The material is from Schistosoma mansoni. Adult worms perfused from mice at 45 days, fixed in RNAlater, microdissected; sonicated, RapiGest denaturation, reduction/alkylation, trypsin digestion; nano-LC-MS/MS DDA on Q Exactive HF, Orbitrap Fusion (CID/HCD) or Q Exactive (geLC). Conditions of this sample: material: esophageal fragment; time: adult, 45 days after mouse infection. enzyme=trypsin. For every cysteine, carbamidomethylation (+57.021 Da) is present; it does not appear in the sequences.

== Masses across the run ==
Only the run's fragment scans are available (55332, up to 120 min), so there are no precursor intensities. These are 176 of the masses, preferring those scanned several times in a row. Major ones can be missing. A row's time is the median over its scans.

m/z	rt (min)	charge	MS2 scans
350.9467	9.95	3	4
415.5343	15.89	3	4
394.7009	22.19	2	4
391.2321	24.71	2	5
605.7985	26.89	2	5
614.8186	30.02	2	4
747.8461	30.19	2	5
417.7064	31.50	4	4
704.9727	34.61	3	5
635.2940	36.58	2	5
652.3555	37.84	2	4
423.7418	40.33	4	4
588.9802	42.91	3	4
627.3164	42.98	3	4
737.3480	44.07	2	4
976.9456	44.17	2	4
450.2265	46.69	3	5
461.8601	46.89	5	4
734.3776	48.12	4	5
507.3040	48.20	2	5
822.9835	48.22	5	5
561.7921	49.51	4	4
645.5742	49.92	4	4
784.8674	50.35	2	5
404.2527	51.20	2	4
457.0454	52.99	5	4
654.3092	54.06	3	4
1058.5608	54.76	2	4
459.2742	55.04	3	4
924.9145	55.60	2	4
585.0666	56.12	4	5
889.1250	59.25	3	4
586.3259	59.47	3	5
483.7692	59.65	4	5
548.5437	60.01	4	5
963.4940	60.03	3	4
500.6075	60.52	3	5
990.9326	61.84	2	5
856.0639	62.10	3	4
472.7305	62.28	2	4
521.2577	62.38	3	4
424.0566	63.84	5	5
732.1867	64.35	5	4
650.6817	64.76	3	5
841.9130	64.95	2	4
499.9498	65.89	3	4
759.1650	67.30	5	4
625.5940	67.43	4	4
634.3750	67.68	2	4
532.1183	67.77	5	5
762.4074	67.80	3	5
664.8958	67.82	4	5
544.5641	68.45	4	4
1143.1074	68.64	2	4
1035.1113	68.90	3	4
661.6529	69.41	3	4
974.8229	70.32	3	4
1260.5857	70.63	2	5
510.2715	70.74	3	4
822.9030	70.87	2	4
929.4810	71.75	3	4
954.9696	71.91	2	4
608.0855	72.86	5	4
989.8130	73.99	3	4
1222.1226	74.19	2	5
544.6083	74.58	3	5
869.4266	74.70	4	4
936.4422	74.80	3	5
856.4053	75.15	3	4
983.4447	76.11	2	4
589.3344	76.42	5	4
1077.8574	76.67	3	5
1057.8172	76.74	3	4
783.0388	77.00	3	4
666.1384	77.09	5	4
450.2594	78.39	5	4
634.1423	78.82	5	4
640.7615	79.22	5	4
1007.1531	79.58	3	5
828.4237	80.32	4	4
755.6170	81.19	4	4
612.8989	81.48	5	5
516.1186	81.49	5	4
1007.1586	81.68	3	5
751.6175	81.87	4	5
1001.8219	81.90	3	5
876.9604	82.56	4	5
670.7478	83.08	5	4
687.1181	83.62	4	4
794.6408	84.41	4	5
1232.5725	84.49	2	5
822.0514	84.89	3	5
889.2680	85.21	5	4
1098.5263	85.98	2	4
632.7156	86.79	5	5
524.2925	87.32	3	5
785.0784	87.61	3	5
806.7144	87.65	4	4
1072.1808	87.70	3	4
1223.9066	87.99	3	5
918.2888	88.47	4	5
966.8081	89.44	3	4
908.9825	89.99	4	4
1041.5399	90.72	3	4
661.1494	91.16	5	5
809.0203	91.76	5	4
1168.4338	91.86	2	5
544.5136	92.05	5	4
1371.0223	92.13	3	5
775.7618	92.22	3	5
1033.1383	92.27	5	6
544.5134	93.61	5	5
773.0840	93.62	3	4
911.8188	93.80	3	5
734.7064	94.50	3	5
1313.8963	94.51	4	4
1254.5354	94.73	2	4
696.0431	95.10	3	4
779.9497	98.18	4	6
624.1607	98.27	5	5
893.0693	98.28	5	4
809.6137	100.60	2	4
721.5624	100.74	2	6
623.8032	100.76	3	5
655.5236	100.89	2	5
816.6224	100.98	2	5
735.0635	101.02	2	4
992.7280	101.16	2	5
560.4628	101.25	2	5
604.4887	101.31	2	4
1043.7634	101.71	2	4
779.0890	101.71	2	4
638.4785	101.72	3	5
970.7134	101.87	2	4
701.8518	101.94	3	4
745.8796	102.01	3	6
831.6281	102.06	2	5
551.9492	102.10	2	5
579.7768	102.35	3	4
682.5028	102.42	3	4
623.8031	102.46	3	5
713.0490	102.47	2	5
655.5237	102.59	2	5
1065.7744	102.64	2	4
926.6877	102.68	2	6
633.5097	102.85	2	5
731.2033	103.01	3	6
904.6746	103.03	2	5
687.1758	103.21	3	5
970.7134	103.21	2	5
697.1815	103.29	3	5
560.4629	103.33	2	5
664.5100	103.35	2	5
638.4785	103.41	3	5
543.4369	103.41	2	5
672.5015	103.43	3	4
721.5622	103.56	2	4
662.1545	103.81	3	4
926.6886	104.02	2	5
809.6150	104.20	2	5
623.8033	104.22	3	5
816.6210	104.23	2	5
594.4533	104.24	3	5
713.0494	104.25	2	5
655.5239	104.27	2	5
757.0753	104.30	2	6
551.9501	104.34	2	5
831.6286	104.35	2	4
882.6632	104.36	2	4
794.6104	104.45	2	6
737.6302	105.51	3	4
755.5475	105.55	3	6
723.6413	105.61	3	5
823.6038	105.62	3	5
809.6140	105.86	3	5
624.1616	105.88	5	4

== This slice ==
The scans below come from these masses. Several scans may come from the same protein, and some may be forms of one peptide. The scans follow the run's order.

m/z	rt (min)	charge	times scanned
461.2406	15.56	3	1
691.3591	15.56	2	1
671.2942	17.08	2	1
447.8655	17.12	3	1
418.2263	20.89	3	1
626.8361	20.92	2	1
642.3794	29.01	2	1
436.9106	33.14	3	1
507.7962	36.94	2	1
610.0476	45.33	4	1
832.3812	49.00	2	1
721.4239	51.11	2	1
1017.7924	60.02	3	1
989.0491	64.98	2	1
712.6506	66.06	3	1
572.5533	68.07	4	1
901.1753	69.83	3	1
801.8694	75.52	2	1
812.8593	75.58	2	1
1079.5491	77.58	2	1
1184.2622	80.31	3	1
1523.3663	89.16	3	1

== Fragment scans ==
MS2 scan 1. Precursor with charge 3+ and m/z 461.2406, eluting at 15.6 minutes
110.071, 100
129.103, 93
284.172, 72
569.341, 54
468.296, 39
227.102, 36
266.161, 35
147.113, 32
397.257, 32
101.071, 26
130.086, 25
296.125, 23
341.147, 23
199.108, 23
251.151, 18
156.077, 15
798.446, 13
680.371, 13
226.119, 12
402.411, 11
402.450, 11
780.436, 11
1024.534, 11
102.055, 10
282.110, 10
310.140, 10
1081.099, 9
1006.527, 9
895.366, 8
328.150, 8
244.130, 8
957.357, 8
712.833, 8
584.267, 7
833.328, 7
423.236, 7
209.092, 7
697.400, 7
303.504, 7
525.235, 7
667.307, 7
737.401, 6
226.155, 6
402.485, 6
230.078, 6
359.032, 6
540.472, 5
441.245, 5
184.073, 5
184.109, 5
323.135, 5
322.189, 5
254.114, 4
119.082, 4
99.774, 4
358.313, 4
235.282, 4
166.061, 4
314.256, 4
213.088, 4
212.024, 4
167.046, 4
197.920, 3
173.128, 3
Assignment: NDKPETQTAIHK [99%]
Assignments: 147.113 [y1]; 284.172 [y2]; 397.257 [y3]; 468.296 [y4]; 569.341 [y5]; 697.400 [y6]; 798.446 [y7]; 1024.534 [y9]; 230.078 [b2]; 584.267 [b5]; 129.103 [y1-H2O]; 130.086 [y1-NH3]; 266.161 [y2-H2O]; 680.371 [y6-NH3]; 780.436 [y7-H2O]; 1006.527 [y9-H2O]; 341.147 [b3-NH3]; 667.307 [b6-H2O]; 199.108 [int(PE-CO)]; 209.092 [int(PE-H2O)]; 226.155 [int(KP)]; 227.102 [int(PE)]; 244.130 [int(DK)]; 251.151 [int(IH)]; 310.140 [int(PET-H2O)]; 322.189 [int(AIH)]; 328.150 [int(PET)]; 423.236 [int(TAIH)]; 101.071 [imm. Q]; 102.055 [imm. E]; 110.071 [imm. H]

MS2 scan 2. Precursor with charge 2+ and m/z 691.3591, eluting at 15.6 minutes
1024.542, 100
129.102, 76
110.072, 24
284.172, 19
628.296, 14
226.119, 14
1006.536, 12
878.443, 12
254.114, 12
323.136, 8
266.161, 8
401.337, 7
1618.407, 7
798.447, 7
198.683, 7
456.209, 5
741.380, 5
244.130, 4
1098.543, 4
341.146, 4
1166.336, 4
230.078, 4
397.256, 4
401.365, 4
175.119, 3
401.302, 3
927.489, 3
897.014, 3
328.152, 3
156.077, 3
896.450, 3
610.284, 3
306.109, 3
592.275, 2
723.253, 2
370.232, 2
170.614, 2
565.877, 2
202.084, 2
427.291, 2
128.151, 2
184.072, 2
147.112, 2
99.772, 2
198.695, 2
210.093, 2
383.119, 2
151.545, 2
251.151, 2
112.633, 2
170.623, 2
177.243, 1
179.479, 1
The same neutral mass as scan 1, in a different charge state and at about the same time. Shared peaks include scan 1's b2, y1, y2, y3, y7 and y9.
Assignment: NDKPETQTAIHK [99%]
Assignments: 147.112 [y1]; 284.172 [y2]; 397.256 [y3]; 798.447 [y7]; 927.489 [y8]; 1024.542 [y9]; 230.078 [b2]; 1098.543 [b10]; 129.102 [y1-H2O]; 266.161 [y2-H2O]; 1006.536 [y9-H2O]; 341.146 [b3-NH3]; 202.084 [a2]; 244.130 [int(DK)]; 251.151 [int(IH)]; 328.152 [int(PET)]; 456.209 [int(PETQ)]; 628.296 [int(PETQTA)]; 110.072 [imm. H]

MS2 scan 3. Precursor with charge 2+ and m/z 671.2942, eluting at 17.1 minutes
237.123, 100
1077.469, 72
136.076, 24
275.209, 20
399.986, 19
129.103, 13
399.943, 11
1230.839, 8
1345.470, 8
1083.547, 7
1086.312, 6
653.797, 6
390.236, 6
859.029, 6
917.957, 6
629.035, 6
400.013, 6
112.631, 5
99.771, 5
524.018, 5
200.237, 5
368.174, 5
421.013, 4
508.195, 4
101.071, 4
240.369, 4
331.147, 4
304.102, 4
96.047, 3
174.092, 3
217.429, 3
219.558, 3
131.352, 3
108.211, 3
Assignment: TYDDDENVDKK [90%]
Assignments: 275.209 [y2]; 390.236 [y3]; 1077.469 [y9]; 129.103 [y1-H2O]; 237.123 [a2]; 136.076 [imm. Y]

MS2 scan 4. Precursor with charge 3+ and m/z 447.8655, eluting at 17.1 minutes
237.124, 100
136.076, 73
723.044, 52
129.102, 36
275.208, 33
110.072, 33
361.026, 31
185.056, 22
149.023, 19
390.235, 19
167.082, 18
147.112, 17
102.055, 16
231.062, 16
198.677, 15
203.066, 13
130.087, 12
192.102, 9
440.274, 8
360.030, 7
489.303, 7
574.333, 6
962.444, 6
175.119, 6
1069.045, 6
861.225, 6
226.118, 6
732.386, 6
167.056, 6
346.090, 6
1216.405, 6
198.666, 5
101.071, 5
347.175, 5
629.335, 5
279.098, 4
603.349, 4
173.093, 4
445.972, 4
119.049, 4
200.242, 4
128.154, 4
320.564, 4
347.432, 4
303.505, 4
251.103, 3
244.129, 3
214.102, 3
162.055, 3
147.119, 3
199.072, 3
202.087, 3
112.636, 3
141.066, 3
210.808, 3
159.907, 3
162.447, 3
Assignment: TYDDDENVDKK [99%]
Assignments: 147.112 [y1]; 275.208 [y2]; 390.235 [y3]; 489.303 [y4]; 603.349 [y5]; 732.386 [y6]; 962.444 [y8]; 129.102 [y1-H2O]; 130.087 [y1-NH3]; 237.124 [a2]; 346.090 [int(DDD)]; 102.055 [imm. E]; 136.076 [imm. Y]

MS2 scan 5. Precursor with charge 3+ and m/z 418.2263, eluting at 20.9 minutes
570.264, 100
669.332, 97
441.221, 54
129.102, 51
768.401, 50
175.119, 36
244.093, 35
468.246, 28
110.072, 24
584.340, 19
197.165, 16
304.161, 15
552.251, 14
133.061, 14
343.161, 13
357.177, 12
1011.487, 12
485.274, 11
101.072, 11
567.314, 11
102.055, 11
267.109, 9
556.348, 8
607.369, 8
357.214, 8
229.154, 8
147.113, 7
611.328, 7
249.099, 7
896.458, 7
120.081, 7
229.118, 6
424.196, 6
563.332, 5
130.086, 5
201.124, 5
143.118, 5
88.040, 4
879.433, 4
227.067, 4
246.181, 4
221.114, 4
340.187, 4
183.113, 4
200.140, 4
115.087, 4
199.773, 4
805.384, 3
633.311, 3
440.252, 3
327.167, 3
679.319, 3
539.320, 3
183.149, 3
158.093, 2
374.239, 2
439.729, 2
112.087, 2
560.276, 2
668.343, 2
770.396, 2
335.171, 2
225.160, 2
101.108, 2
Assignment: KIDQVVEHER [99%]
Assignments: 175.119 [y1]; 304.161 [y2]; 441.221 [y3]; 221.114 [y3 2+]; 570.264 [y4]; 669.332 [y5]; 335.171 [y5 2+]; 768.401 [y6]; 896.458 [y7]; 1011.487 [y8]; 357.214 [b3]; 485.274 [b4]; 584.340 [b5]; 158.093 [y1-NH3]; 424.196 [y3-NH3]; 552.251 [y4-H2O]; 879.433 [y7-NH3]; 439.729 [y7-H2O 2+]; 225.160 [b2-NH3]; 340.187 [b3-NH3]; 468.246 [b4-NH3]; 567.314 [b5-NH3]; 101.108 [a1]; 556.348 [a5]; 201.124 [int(ID-CO)]; 229.118 [int(ID)]; 244.093 [int(DQ)]; 249.099 [int(EH-H2O)]; 267.109 [int(EH)]; 343.161 [int(DQV)]; 357.177 [int(IDQ)]; 88.040 [imm. D]; 101.072 [imm. Q]; 102.055 [imm. E]; 110.072 [imm. H]; 112.087 [imm. R-NH3]

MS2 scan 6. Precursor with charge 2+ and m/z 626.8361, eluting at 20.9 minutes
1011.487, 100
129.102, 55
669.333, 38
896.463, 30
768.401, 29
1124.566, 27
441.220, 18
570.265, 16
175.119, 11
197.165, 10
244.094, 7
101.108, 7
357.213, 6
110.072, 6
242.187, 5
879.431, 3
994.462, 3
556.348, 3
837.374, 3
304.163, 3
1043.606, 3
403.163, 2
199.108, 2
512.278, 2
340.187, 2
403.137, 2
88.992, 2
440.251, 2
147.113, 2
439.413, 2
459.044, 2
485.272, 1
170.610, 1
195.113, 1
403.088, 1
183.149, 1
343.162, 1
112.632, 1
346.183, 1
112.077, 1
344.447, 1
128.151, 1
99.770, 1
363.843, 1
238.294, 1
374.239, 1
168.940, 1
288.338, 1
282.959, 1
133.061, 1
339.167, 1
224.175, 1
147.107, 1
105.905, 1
Same neutral mass as scan 5, at another charge and at about the same time. Recurring here: scan 5's y1, y2, y3, y4, y5, y6, y7 and y8.
Assignment: KIDQVVEHER [99%]
Assignments: 175.119 [y1]; 304.163 [y2]; 441.220 [y3]; 570.265 [y4]; 669.333 [y5]; 768.401 [y6]; 896.463 [y7]; 1011.487 [y8]; 1124.566 [y9]; 242.187 [b2]; 357.213 [b3]; 485.272 [b4]; 879.431 [y7-NH3]; 994.462 [y8-NH3]; 224.175 [b2-H2O]; 340.187 [b3-NH3]; 101.108 [a1]; 244.094 [int(DQ)]; 343.162 [int(DQV)]; 110.072 [imm. H]

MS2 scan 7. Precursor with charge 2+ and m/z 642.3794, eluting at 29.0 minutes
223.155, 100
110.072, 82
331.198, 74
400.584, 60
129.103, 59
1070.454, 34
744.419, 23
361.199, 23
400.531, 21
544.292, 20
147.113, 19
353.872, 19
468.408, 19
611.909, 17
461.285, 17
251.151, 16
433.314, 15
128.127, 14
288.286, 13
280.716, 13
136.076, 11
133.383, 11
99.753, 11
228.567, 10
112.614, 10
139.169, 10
Assignment: not identified

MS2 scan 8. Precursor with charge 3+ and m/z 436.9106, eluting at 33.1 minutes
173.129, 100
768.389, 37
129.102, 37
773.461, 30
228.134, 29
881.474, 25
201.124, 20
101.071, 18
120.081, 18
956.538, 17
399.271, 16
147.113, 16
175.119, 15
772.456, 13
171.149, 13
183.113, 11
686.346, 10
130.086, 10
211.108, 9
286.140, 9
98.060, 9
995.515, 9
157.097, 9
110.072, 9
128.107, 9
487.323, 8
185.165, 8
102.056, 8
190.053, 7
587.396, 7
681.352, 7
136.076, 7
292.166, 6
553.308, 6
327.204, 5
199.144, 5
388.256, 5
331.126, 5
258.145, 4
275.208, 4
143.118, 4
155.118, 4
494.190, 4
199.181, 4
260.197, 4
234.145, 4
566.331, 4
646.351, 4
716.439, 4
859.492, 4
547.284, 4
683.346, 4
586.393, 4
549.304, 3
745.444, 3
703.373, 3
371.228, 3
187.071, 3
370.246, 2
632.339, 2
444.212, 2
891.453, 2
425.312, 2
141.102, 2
Assignment: TVLNISDQYKK [99%]
Assignments: 147.113 [y1]; 275.208 [y2]; 566.331 [y4]; 681.352 [y5]; 768.389 [y6]; 881.474 [y7]; 995.515 [y8]; 201.124 [b2]; 129.102 [y1-H2O]; 130.086 [y1-NH3]; 549.304 [y4-NH3]; 183.113 [b2-H2O]; 173.129 [a2]; 327.204 [int(VLN)]; 331.126 [int(SDQ)]; 444.212 [int(ISDQ)]; 494.190 [int(SDQY)]; 101.071 [imm. Q]; 136.076 [imm. Y]
Looks chimeric with: VGEVVQLK/2 at m/z 436.27, with 157.097 [b2]; 260.197 [y2]; 286.140 [b3]; 388.256 [y3]; 487.323 [y4]; 586.393 [y5]; 772.456 [y7]

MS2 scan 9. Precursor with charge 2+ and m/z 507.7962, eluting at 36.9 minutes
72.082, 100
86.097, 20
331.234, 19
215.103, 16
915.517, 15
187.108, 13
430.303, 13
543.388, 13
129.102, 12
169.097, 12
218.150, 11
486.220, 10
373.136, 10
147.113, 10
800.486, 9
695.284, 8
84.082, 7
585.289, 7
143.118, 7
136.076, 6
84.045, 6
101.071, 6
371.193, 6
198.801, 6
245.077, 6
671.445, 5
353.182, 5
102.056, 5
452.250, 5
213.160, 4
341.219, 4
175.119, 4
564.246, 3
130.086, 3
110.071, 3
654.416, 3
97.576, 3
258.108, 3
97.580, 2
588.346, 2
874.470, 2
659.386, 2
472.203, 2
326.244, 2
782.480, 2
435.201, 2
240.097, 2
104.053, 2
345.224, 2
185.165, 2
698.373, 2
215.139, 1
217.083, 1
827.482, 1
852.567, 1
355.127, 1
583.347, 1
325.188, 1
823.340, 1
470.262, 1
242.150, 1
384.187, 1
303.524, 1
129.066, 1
Assignment: VDEQIVLAK [99%]
Assignments: 147.113 [y1]; 218.150 [y2]; 331.234 [y3]; 430.303 [y4]; 543.388 [y5]; 671.445 [y6]; 800.486 [y7]; 915.517 [y8]; 215.103 [b2]; 472.203 [b4]; 585.289 [b5]; 129.102 [y1-H2O]; 130.086 [y1-NH3]; 654.416 [y6-NH3]; 782.480 [y7-H2O]; 187.108 [a2]; 185.165 [int(IV-CO)]; 213.160 [int(IV)]; 217.083 [int(DE-CO)]; 240.097 [int(EQ-H2O)]; 242.150 [int(QI)]; 245.077 [int(DE)]; 258.108 [int(EQ)]; 326.244 [int(IVL)]; 341.219 [int(QIV)]; 353.182 [int(EQI-H2O)]; 355.127 [int(DEQ-H2O)]; 371.193 [int(EQI)]; 373.136 [int(DEQ)]; 470.262 [int(EQIV)]; 486.220 [int(DEQI)]; 72.082 [imm. V]; 84.045 [imm. E-H2O]; 84.082 [imm. K-NH3]; 86.097 [imm. L/I]; 101.071 [imm. Q]; 102.056 [imm. E]

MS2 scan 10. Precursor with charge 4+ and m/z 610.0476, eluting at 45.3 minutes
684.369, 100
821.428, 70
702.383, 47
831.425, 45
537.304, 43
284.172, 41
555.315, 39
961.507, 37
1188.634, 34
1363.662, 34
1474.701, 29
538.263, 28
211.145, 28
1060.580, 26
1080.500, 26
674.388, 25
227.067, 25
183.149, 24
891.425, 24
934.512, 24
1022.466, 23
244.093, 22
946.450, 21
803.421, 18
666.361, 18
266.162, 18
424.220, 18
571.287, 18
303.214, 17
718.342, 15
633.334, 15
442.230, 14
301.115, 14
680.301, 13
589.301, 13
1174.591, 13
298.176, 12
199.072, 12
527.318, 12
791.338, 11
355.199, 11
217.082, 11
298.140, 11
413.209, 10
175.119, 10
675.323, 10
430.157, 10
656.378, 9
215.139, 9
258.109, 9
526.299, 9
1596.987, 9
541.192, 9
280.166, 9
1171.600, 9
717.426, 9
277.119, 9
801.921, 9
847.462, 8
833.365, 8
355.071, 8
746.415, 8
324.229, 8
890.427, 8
Assignment: IPLSGSFEDQGDQELHGTLEHK [95%]
Assignments: 284.172 [y2]; 526.299 [y4]; 684.369 [y6]; 821.428 [y7]; 934.512 [y8]; 1363.662 [y12]; 211.145 [b2]; 324.229 [b3]; 555.315 [b6]; 702.383 [b7]; 831.425 [b8]; 946.450 [b9]; 266.162 [y2-H2O]; 666.361 [y6-H2O]; 803.421 [y7-H2O]; 1174.591 [y10-NH3]; 1474.701 [y13-NH3]; 537.304 [b6-H2O]; 183.149 [a2]; 527.318 [a6]; 674.388 [a7]; 215.139 [int(TL)]; 244.093 [int(DQ)]; 258.109 [int(QE)]; 277.119 [int(FE)]; 280.166 [int(PLS-H2O)]; 298.176 [int(PLS)]; 301.115 [int(DQG)]; 355.199 [int(PLSG)]; 430.157 [int(EDQG)]; 442.230 [int(PLSGS)]; 589.301 [int(PLSGSF)]
Looks chimeric with: VSELTIQVNTLTNDKR/3 at m/z 611.00, with 175.119 [y1]; 303.214 [y2]; 633.334 [y5]; 746.415 [y6]; 847.462 [y7]; 961.507 [y8]; 1060.580 [y9]; 1188.634 [y10]

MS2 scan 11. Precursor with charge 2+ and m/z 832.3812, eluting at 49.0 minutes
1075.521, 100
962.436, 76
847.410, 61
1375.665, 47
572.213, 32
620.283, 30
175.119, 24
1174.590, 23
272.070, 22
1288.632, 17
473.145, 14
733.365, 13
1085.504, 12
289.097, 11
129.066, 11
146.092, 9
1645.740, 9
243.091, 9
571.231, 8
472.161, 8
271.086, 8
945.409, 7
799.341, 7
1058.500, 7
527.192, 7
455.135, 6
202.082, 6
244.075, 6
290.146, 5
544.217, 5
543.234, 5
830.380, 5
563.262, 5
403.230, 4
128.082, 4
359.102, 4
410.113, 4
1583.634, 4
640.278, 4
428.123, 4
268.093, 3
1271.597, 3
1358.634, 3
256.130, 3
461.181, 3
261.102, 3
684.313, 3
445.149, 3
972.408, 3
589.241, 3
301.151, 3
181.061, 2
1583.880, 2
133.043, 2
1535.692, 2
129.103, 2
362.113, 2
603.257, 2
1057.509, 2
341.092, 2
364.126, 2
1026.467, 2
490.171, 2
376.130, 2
Assignment: QCSNVIDNLGCIDR [99%]
Assignments: 175.119 [y1]; 290.146 [y2]; 403.230 [y3]; 563.262 [y4]; 620.283 [y5]; 733.365 [y6]; 847.410 [y7]; 962.436 [y8]; 1075.521 [y9]; 1174.590 [y10]; 1288.632 [y11]; 1375.665 [y12]; 1535.692 [y13]; 289.097 [b2]; 376.130 [b3]; 490.171 [b4]; 589.241 [b5]; 603.257 [y5-NH3]; 830.380 [y7-NH3]; 945.409 [y8-NH3]; 1057.509 [y9-H2O]; 1058.500 [y9-NH3]; 1271.597 [y11-NH3]; 1358.634 [y12-NH3]; 271.086 [b2-H2O]; 272.070 [b2-NH3]; 359.102 [b3-NH3]; 472.161 [b4-H2O]; 473.145 [b4-NH3]; 571.231 [b5-H2O]; 572.213 [b5-NH3]; 684.313 [b6-H2O]; 799.341 [b7-H2O]; 1026.467 [b9-H2O]; 261.102 [a2]; 202.082 [int(SN)]; 301.151 [int(SNV)]; 362.113 [int(CSN)]; 461.181 [int(CSNV)]; 133.043 [imm. C(cam)]

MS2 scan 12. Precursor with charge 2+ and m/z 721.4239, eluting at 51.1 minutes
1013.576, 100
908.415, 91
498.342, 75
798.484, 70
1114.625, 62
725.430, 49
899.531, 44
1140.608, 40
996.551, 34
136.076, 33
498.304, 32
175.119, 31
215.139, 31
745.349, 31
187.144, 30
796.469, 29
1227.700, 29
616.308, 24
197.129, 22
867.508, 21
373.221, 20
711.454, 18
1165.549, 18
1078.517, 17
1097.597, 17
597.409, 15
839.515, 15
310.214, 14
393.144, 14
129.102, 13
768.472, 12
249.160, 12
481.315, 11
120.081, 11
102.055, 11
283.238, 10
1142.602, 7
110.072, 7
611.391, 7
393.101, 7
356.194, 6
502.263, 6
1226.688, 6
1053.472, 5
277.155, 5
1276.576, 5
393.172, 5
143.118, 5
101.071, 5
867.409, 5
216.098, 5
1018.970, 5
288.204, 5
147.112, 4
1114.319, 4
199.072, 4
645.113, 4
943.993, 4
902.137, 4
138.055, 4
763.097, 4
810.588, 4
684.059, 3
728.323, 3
Assignment: LTLTNTSNVPIIR [99%]
Assignments: 175.119 [y1]; 288.204 [y2]; 498.342 [y4]; 597.409 [y5]; 711.454 [y6]; 798.484 [y7]; 899.531 [y8]; 1013.576 [y9]; 1114.625 [y10]; 1227.700 [y11]; 215.139 [b2]; 481.315 [y4-NH3]; 996.551 [y9-NH3]; 1097.597 [y10-NH3]; 197.129 [b2-H2O]; 310.214 [b3-H2O]; 187.144 [a2]; 216.098 [int(TN)]

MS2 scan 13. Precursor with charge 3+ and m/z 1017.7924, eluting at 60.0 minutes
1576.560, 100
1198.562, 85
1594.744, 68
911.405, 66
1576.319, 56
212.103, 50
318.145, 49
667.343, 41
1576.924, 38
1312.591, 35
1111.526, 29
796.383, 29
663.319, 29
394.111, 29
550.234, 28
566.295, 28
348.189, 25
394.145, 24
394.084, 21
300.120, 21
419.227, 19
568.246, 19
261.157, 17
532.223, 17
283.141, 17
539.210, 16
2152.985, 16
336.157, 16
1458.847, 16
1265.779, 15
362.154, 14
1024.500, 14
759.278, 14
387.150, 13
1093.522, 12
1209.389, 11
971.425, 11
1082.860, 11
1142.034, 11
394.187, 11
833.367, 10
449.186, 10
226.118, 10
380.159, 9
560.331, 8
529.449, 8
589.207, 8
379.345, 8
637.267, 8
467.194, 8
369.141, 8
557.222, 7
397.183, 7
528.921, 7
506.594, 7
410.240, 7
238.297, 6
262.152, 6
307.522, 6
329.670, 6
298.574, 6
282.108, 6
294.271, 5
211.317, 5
Assignment: TSFMTISDPSDSSTPNANSSLDETFASNK [90%]
Assignments: 261.157 [y2]; 348.189 [y3]; 419.227 [y4]; 566.295 [y5]; 667.343 [y6]; 796.383 [y7]; 911.405 [y8]; 1024.500 [y9]; 1111.526 [y10]; 1198.562 [y11]; 1312.591 [y12]; 1594.744 [y15]; 336.157 [b3]; 467.194 [b4]; 568.246 [b5]; 1093.522 [y10-H2O]; 318.145 [b3-H2O]; 449.186 [b4-H2O]; 550.234 [b5-H2O]; 663.319 [b6-H2O]; 212.103 [int(PN)]; 282.108 [int(SDP-H2O)]; 283.141 [int(PNA)]; 300.120 [int(SDP)]; 387.150 [int(SDPS)]; 397.183 [int(PNAN)]

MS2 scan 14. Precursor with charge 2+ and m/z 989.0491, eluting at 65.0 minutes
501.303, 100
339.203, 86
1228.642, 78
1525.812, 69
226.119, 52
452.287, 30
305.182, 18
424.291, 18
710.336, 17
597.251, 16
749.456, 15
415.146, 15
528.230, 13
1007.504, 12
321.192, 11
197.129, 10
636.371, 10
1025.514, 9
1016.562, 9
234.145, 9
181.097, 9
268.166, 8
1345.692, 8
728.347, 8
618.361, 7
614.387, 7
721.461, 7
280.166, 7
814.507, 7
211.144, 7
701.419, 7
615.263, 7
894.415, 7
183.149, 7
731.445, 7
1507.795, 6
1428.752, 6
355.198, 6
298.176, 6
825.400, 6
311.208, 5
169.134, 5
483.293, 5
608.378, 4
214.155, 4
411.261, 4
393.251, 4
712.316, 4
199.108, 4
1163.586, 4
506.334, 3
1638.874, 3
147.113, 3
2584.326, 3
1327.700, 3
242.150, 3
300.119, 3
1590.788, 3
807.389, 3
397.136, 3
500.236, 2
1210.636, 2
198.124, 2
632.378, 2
Assignment: IPQLPTVPDSDLSIPVASK [99%]
Assignments: 147.113 [y1]; 234.145 [y2]; 305.182 [y3]; 501.303 [y5]; 614.387 [y6]; 701.419 [y7]; 814.507 [y8]; 1016.562 [y10]; 1228.642 [y12]; 1327.700 [y13]; 1428.752 [y14]; 1525.812 [y15]; 211.144 [b2]; 339.203 [b3]; 452.287 [b4]; 749.456 [b7]; 1163.586 [b11]; 483.293 [y5-H2O]; 1210.636 [y12-H2O]; 1507.795 [y15-H2O]; 321.192 [b3-H2O]; 632.378 [b6-H2O]; 731.445 [b7-H2O]; 1345.692 [b13-H2O]; 183.149 [a2]; 311.208 [a3]; 424.291 [a4]; 721.461 [a7]; 169.134 [int(VP-CO)]; 181.097 [int(PT-H2O)]; 197.129 [int(VP)]; 198.124 [int(PQ-CO)]; 199.108 [int(PT)]; 214.155 [int(QL-CO)]; 226.119 [int(PQ)]; 242.150 [int(QL)]; 268.166 [int(PVA)]; 280.166 [int(PTV-H2O)]; 298.176 [int(PTV)]; 300.119 [int(PDS)]; 355.198 [int(PVAS)]; 411.261 [int(LPTV)]; 415.146 [int(PDSD)]; 528.230 [int(PDSDL)]; 615.263 [int(PDSDLS)]; 636.371 [int(PQLPTV)]

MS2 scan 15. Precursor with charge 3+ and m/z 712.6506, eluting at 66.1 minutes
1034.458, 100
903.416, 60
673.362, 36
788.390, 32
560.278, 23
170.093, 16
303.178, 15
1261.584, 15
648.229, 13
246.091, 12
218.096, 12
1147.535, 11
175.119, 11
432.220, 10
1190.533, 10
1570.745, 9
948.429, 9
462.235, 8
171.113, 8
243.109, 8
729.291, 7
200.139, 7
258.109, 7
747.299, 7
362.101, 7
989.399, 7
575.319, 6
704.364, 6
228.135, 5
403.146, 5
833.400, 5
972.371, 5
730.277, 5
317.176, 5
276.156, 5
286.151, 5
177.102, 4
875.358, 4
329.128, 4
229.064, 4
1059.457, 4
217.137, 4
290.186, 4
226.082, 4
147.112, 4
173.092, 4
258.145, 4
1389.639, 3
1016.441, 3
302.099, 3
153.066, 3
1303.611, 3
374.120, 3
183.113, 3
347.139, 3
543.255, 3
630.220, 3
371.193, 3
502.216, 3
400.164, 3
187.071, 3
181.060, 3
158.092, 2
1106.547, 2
Assignment: NMTADDVQNIMDDIQEQR [99%]
Assignments: 175.119 [y1]; 303.178 [y2]; 432.220 [y3]; 560.278 [y4]; 673.362 [y5]; 788.390 [y6]; 903.416 [y7]; 1034.458 [y8]; 1147.535 [y9]; 1261.584 [y10]; 1389.639 [y11]; 246.091 [b2]; 347.139 [b3]; 648.229 [b6]; 747.299 [b7]; 875.358 [b8]; 989.399 [b9]; 158.092 [y1-NH3]; 286.151 [y2-NH3]; 543.255 [y4-NH3]; 1016.441 [y8-H2O]; 229.064 [b2-NH3]; 329.128 [b3-H2O]; 400.164 [b4-H2O]; 630.220 [b6-H2O]; 729.291 [b7-H2O]; 730.277 [b7-NH3]; 972.371 [b9-NH3]; 218.096 [a2]; 173.092 [int(TA)]; 187.071 [int(AD)]; 200.139 [int(VQ-CO)]; 228.135 [int(VQ)]; 243.109 [int(QN)]; 258.109 [int(QE)]; 302.099 [int(ADD)]; 362.101 [int(MDD)]; 371.193 [int(IQE)]; 403.146 [int(TADD)]
Looks chimeric with: AVIGEAYMLNQDEELWEK/3 at m/z 713.34, with 147.112 [y1]; 171.113 [b2]; 276.156 [y2]; 462.235 [y3]; 575.319 [y4]; 704.364 [b7]; 833.400 [y6]; 948.429 [y7]; 1190.533 [y9]; 1303.611 [y10]

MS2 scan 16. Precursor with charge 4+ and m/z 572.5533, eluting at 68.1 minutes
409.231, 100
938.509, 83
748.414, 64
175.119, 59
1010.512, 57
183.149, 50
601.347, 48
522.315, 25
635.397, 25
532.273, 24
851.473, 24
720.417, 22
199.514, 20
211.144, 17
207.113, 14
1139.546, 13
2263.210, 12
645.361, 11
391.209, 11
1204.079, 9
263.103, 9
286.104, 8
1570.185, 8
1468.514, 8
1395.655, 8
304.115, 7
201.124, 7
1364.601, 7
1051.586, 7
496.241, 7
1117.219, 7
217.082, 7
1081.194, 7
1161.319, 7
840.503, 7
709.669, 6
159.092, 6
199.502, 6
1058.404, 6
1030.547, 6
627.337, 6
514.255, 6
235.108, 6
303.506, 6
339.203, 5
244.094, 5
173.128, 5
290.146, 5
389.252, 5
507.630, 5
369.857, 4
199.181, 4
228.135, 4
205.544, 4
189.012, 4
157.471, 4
Assignment: SFRPIFFDEPLSSELLPHR [99%]
Assignments: 175.119 [y1]; 409.231 [y3]; 522.315 [y4]; 635.397 [y5]; 851.473 [y7]; 938.509 [y8]; 1051.586 [y9]; 235.108 [b2]; 391.209 [b3]; 601.347 [b5]; 748.414 [b6]; 1010.512 [b8]; 1139.546 [b9]; 207.113 [a2]; 720.417 [a6]; 173.128 [int(LS-CO)]; 183.149 [int(PI-CO)]; 201.124 [int(LS)]; 211.144 [int(PI)]; 217.082 [int(SE)]; 263.103 [int(FD)]; 286.104 [int(SSE-H2O)]; 304.115 [int(SSE)]; 514.255 [int(PLSSE)]; 627.337 [int(PLSSEL)]

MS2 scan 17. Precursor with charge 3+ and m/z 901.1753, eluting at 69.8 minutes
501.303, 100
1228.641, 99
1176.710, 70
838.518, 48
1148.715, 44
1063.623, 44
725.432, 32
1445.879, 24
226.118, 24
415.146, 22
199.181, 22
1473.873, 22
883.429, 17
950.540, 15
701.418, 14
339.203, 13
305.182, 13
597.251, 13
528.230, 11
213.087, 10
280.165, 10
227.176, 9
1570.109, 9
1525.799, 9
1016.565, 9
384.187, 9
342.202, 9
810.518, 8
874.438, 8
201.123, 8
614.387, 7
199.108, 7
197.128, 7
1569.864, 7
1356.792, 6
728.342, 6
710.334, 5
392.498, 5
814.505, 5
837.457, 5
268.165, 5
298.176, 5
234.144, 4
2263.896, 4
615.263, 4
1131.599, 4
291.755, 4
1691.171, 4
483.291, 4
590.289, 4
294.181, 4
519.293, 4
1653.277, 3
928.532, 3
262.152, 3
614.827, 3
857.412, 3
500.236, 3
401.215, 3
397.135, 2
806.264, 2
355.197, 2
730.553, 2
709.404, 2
Relative to scan 14, the neutral mass is about 724.42 Da heavier. Shared peaks include that scan's y3, y5, y6, y7, y8, y10, y12 and y15. Shifted by that mass: scan 14's b3 to 1063.623 (b9 here), b4 to 1176.710 (b10 here), b7 to 1473.873 (b13 here).
Assignment: LLDINRIPQLPTVPDSDLSIPVASK [99%]
Assignments: 234.144 [y2]; 305.182 [y3]; 501.303 [y5]; 614.387 [y6]; 701.418 [y7]; 814.505 [y8]; 1016.565 [y10]; 1131.599 [y11]; 1228.641 [y12]; 614.827 [y12 2+]; 1525.799 [y15]; 227.176 [b2]; 342.202 [b3]; 725.432 [b6]; 838.518 [b7]; 1063.623 [b9]; 1176.710 [b10]; 1473.873 [b13]; 483.291 [y5-H2O]; 1356.792 [b12-H2O]; 199.181 [a2]; 810.518 [a7]; 1148.715 [a10]; 1445.879 [a13]; 197.128 [int(VP)]; 199.108 [int(PT)]; 201.123 [int(TV)]; 213.087 [int(PD)]; 226.118 [int(PQ)]; 268.165 [int(PVA)]; 280.165 [int(PTV-H2O)]; 298.176 [int(PTV)]; 339.203 [int(IPQ)]; 355.197 [int(PVAS)]; 415.146 [int(PDSD)]; 528.230 [int(PDSDL)]; 615.263 [int(PDSDLS)]

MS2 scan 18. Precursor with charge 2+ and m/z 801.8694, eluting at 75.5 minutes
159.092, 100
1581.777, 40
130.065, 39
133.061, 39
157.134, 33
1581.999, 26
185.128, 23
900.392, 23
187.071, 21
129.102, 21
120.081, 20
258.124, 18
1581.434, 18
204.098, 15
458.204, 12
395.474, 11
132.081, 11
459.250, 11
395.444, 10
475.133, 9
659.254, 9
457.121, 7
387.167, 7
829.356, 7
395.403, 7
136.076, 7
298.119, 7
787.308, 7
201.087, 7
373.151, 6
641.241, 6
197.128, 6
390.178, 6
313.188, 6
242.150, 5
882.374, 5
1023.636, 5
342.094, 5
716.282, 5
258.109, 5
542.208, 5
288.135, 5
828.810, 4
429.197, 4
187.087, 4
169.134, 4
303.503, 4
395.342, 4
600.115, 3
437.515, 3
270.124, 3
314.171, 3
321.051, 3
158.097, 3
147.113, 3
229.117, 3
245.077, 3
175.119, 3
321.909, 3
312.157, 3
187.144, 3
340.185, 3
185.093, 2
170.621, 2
Assignment: AIEDDDIGALAEWAN [99%]
Assignments: 133.061 [y1]; 204.098 [y2]; 390.178 [y3]; 185.128 [b2]; 314.171 [b3]; 429.197 [b4]; 659.254 [b6]; 829.356 [b8]; 900.392 [b9]; 187.071 [y2-NH3]; 373.151 [y3-NH3]; 641.241 [b6-H2O]; 882.374 [b9-H2O]; 157.134 [a2]; 201.087 [int(AE)]; 229.117 [int(DI)]; 242.150 [int(IGA)]; 245.077 [int(ED)]; 258.124 [int(WA)]; 313.188 [int(GALA)]; 387.167 [int(AEW)]; 458.204 [int(AEWA)]; 475.133 [int(EDDD)]; 159.092 [imm. W]

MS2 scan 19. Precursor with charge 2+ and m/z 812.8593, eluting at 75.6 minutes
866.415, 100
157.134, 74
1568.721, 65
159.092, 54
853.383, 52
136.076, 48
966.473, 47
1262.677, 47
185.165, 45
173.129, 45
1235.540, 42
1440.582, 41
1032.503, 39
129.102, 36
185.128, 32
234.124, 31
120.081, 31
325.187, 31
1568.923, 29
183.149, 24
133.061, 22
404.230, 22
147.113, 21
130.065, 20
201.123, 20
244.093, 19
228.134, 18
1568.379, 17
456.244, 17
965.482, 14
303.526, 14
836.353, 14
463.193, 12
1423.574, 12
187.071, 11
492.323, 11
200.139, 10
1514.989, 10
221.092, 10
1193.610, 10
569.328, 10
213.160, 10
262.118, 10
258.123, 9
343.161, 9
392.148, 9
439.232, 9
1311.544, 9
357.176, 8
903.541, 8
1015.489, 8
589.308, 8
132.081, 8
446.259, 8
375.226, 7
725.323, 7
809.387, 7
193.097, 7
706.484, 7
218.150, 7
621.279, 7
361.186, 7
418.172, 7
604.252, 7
Assignment: AIEDDDIGALAEWAN with a sodium ion in place of a proton (+21.982 Da) (unlocalised) [90%]
Assignments: 133.061 [y1]; 725.323 [y6]; 853.383 [y8]; 966.473 [y9]; 1311.544 [y12]; 1440.582 [y13]; 185.128 [b2]; 1235.540 [b12]; 187.071 [y2-NH3]; 836.353 [y8-NH3]; 1423.574 [y13-NH3]; 157.134 [a2]; 357.176 [int(DIGA)]; 159.092 [imm. W]

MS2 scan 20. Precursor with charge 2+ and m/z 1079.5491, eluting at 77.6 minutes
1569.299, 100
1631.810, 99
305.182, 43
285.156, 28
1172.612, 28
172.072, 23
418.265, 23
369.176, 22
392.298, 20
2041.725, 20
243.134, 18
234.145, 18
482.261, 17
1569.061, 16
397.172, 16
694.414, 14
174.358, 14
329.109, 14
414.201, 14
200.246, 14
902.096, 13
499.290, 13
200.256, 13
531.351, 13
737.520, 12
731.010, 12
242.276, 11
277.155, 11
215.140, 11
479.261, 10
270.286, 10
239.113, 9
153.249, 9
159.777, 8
Assignment: IENGIGSDSLTTFEYLIASK [90%]
Assignments: 234.145 [y2]; 305.182 [y3]; 418.265 [y4]; 531.351 [y5]; 694.414 [y6]; 1172.612 [y10]; 1631.810 [y15]; 243.134 [b2]; 414.201 [b4]; 397.172 [b4-NH3]; 215.140 [a2]; 172.072 [int(NG)]; 277.155 [int(YL)]; 285.156 [int(NGI)]

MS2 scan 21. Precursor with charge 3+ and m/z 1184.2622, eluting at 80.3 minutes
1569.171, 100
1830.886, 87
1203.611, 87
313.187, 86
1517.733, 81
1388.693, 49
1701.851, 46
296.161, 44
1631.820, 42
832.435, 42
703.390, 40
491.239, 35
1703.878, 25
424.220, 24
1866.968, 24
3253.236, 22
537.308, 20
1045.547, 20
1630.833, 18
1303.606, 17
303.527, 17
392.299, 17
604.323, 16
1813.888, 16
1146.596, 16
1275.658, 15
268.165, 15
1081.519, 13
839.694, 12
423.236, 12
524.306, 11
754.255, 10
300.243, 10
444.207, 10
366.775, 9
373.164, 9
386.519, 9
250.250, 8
Assignment: QLAQIDGTLNTIDSHIEALENAGTNVEVLNAMR [90%]
Assignments: 491.239 [y4]; 604.323 [y5]; 703.390 [y6]; 832.435 [y7]; 1045.547 [y9]; 1146.596 [y10]; 1203.611 [y11]; 1388.693 [y13]; 1517.733 [y14]; 1630.833 [y15]; 1701.851 [y16]; 1830.886 [y17]; 313.187 [b3]; 1813.888 [y17-NH3]; 296.161 [b3-NH3]; 423.236 [b4-H2O]; 424.220 [b4-NH3]; 537.308 [b5-NH3]; 1703.878 [b16-NH3]; 444.207 [int(NTID)]

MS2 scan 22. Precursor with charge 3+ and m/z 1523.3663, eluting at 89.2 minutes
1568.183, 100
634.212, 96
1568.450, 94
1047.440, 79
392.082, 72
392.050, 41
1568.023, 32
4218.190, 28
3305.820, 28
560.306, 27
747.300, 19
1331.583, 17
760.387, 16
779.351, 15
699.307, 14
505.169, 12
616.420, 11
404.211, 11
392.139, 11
Assignment: DTCQEISNVISTPMGLNADYDEDDLLRELEELEAEGVEQK [60%]
Assignments: 404.211 [y3]; 560.306 [y5]; 760.387 [y7]; 505.169 [b4]; 634.212 [b5]; 747.300 [b6]; 1047.440 [b9]; 1331.583 [b12-NH3]

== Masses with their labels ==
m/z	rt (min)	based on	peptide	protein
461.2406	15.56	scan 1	NDKPETQTAIHK	Snf7-related (G4VK88)
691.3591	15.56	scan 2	NDKPETQTAIHK	Snf7-related (G4VK88)
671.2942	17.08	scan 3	TYDDDENVDKK	BCL domain-containing protein (A0A5K4EZG3)
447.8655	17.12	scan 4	TYDDDENVDKK	BCL domain-containing protein (A0A5K4EZG3)
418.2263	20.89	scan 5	KIDQVVEHER	Protein sleepless (G4LZC5)
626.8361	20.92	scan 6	KIDQVVEHER	Protein sleepless (G4LZC5)
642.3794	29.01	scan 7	unknown	-
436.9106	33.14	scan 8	TVLNISDQYKK	BCL domain-containing protein (A0A5K4EZG3)
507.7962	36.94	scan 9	VDEQIVLAK	Snf7-related (G4VK88)
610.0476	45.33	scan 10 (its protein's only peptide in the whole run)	IPLSGSFEDQGDQELHGTLEHK	Protein YIPF (A0A5K4EZY3) (rests on one peptide)
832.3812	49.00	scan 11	QCSNVIDNLGCIDR	Protein sleepless (G4LZC5)
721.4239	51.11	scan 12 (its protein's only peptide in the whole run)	LTLTNTSNVPIIR	MAP kinase-activating death domain protein (A0A5K4F2Q6) (rests on one peptide)
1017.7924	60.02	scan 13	TSFMTISDPSDSSTPNANSSLDETFASNK	BCL domain-containing protein (A0A5K4EZG3)
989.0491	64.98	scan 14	IPQLPTVPDSDLSIPVASK	Snf7-related (G4VK88)
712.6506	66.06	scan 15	NMTADDVQNIMDDIQEQR	Snf7-related (G4VK88)
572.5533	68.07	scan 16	SFRPIFFDEPLSSELLPHR	DUF862 domain-containing protein (A0A3Q0KGT8)
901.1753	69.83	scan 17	LLDINRIPQLPTVPDSDLSIPVASK	Snf7-related (G4VK88)
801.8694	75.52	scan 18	AIEDDDIGALAEWAN	Snf7-related (G4VK88)
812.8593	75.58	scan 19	AIEDDDIGALAEWAN with a sodium ion in place of a proton (+21.982 Da); the site is not settled	Snf7-related (G4VK88)
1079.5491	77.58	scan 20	IENGIGSDSLTTFEYLIASK	DUF862 domain-containing protein (A0A3Q0KGT8)
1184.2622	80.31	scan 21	QLAQIDGTLNTIDSHIEALENAGTNVEVLNAMR	Snf7-related (G4VK88)
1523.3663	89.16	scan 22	DTCQEISNVISTPMGLNADYDEDDLLRELEELEAEGVEQK (uncertain)	Snf7-related (G4VK88), if the peptide is right

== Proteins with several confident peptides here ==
- Scans 1, 2, 9, 14, 15, 17, 18, 19 and 21: 7 peptides of Snf7-related (G4VK88). These scans cover residues 13-24, 43-51, 74-106, 118-135, 176-200 and 204-218 of its 218 residues. Scan 22 may belong here too.
- Scans 3, 4, 8 and 13: 3 peptides of BCL domain-containing protein (A0A5K4EZG3). These scans cover residues 22-50, 361-371 and 669-679 of its 741 residues.
- Scans 5, 6 and 11: 2 peptides of Protein sleepless (G4LZC5). These scans cover residues 71-80 and 85-98 of its 147 residues.
- Scans 16 and 20: 2 peptides of DUF862 domain-containing protein (A0A3Q0KGT8). These scans cover residues 177-195 and 503-522 of its 536 residues.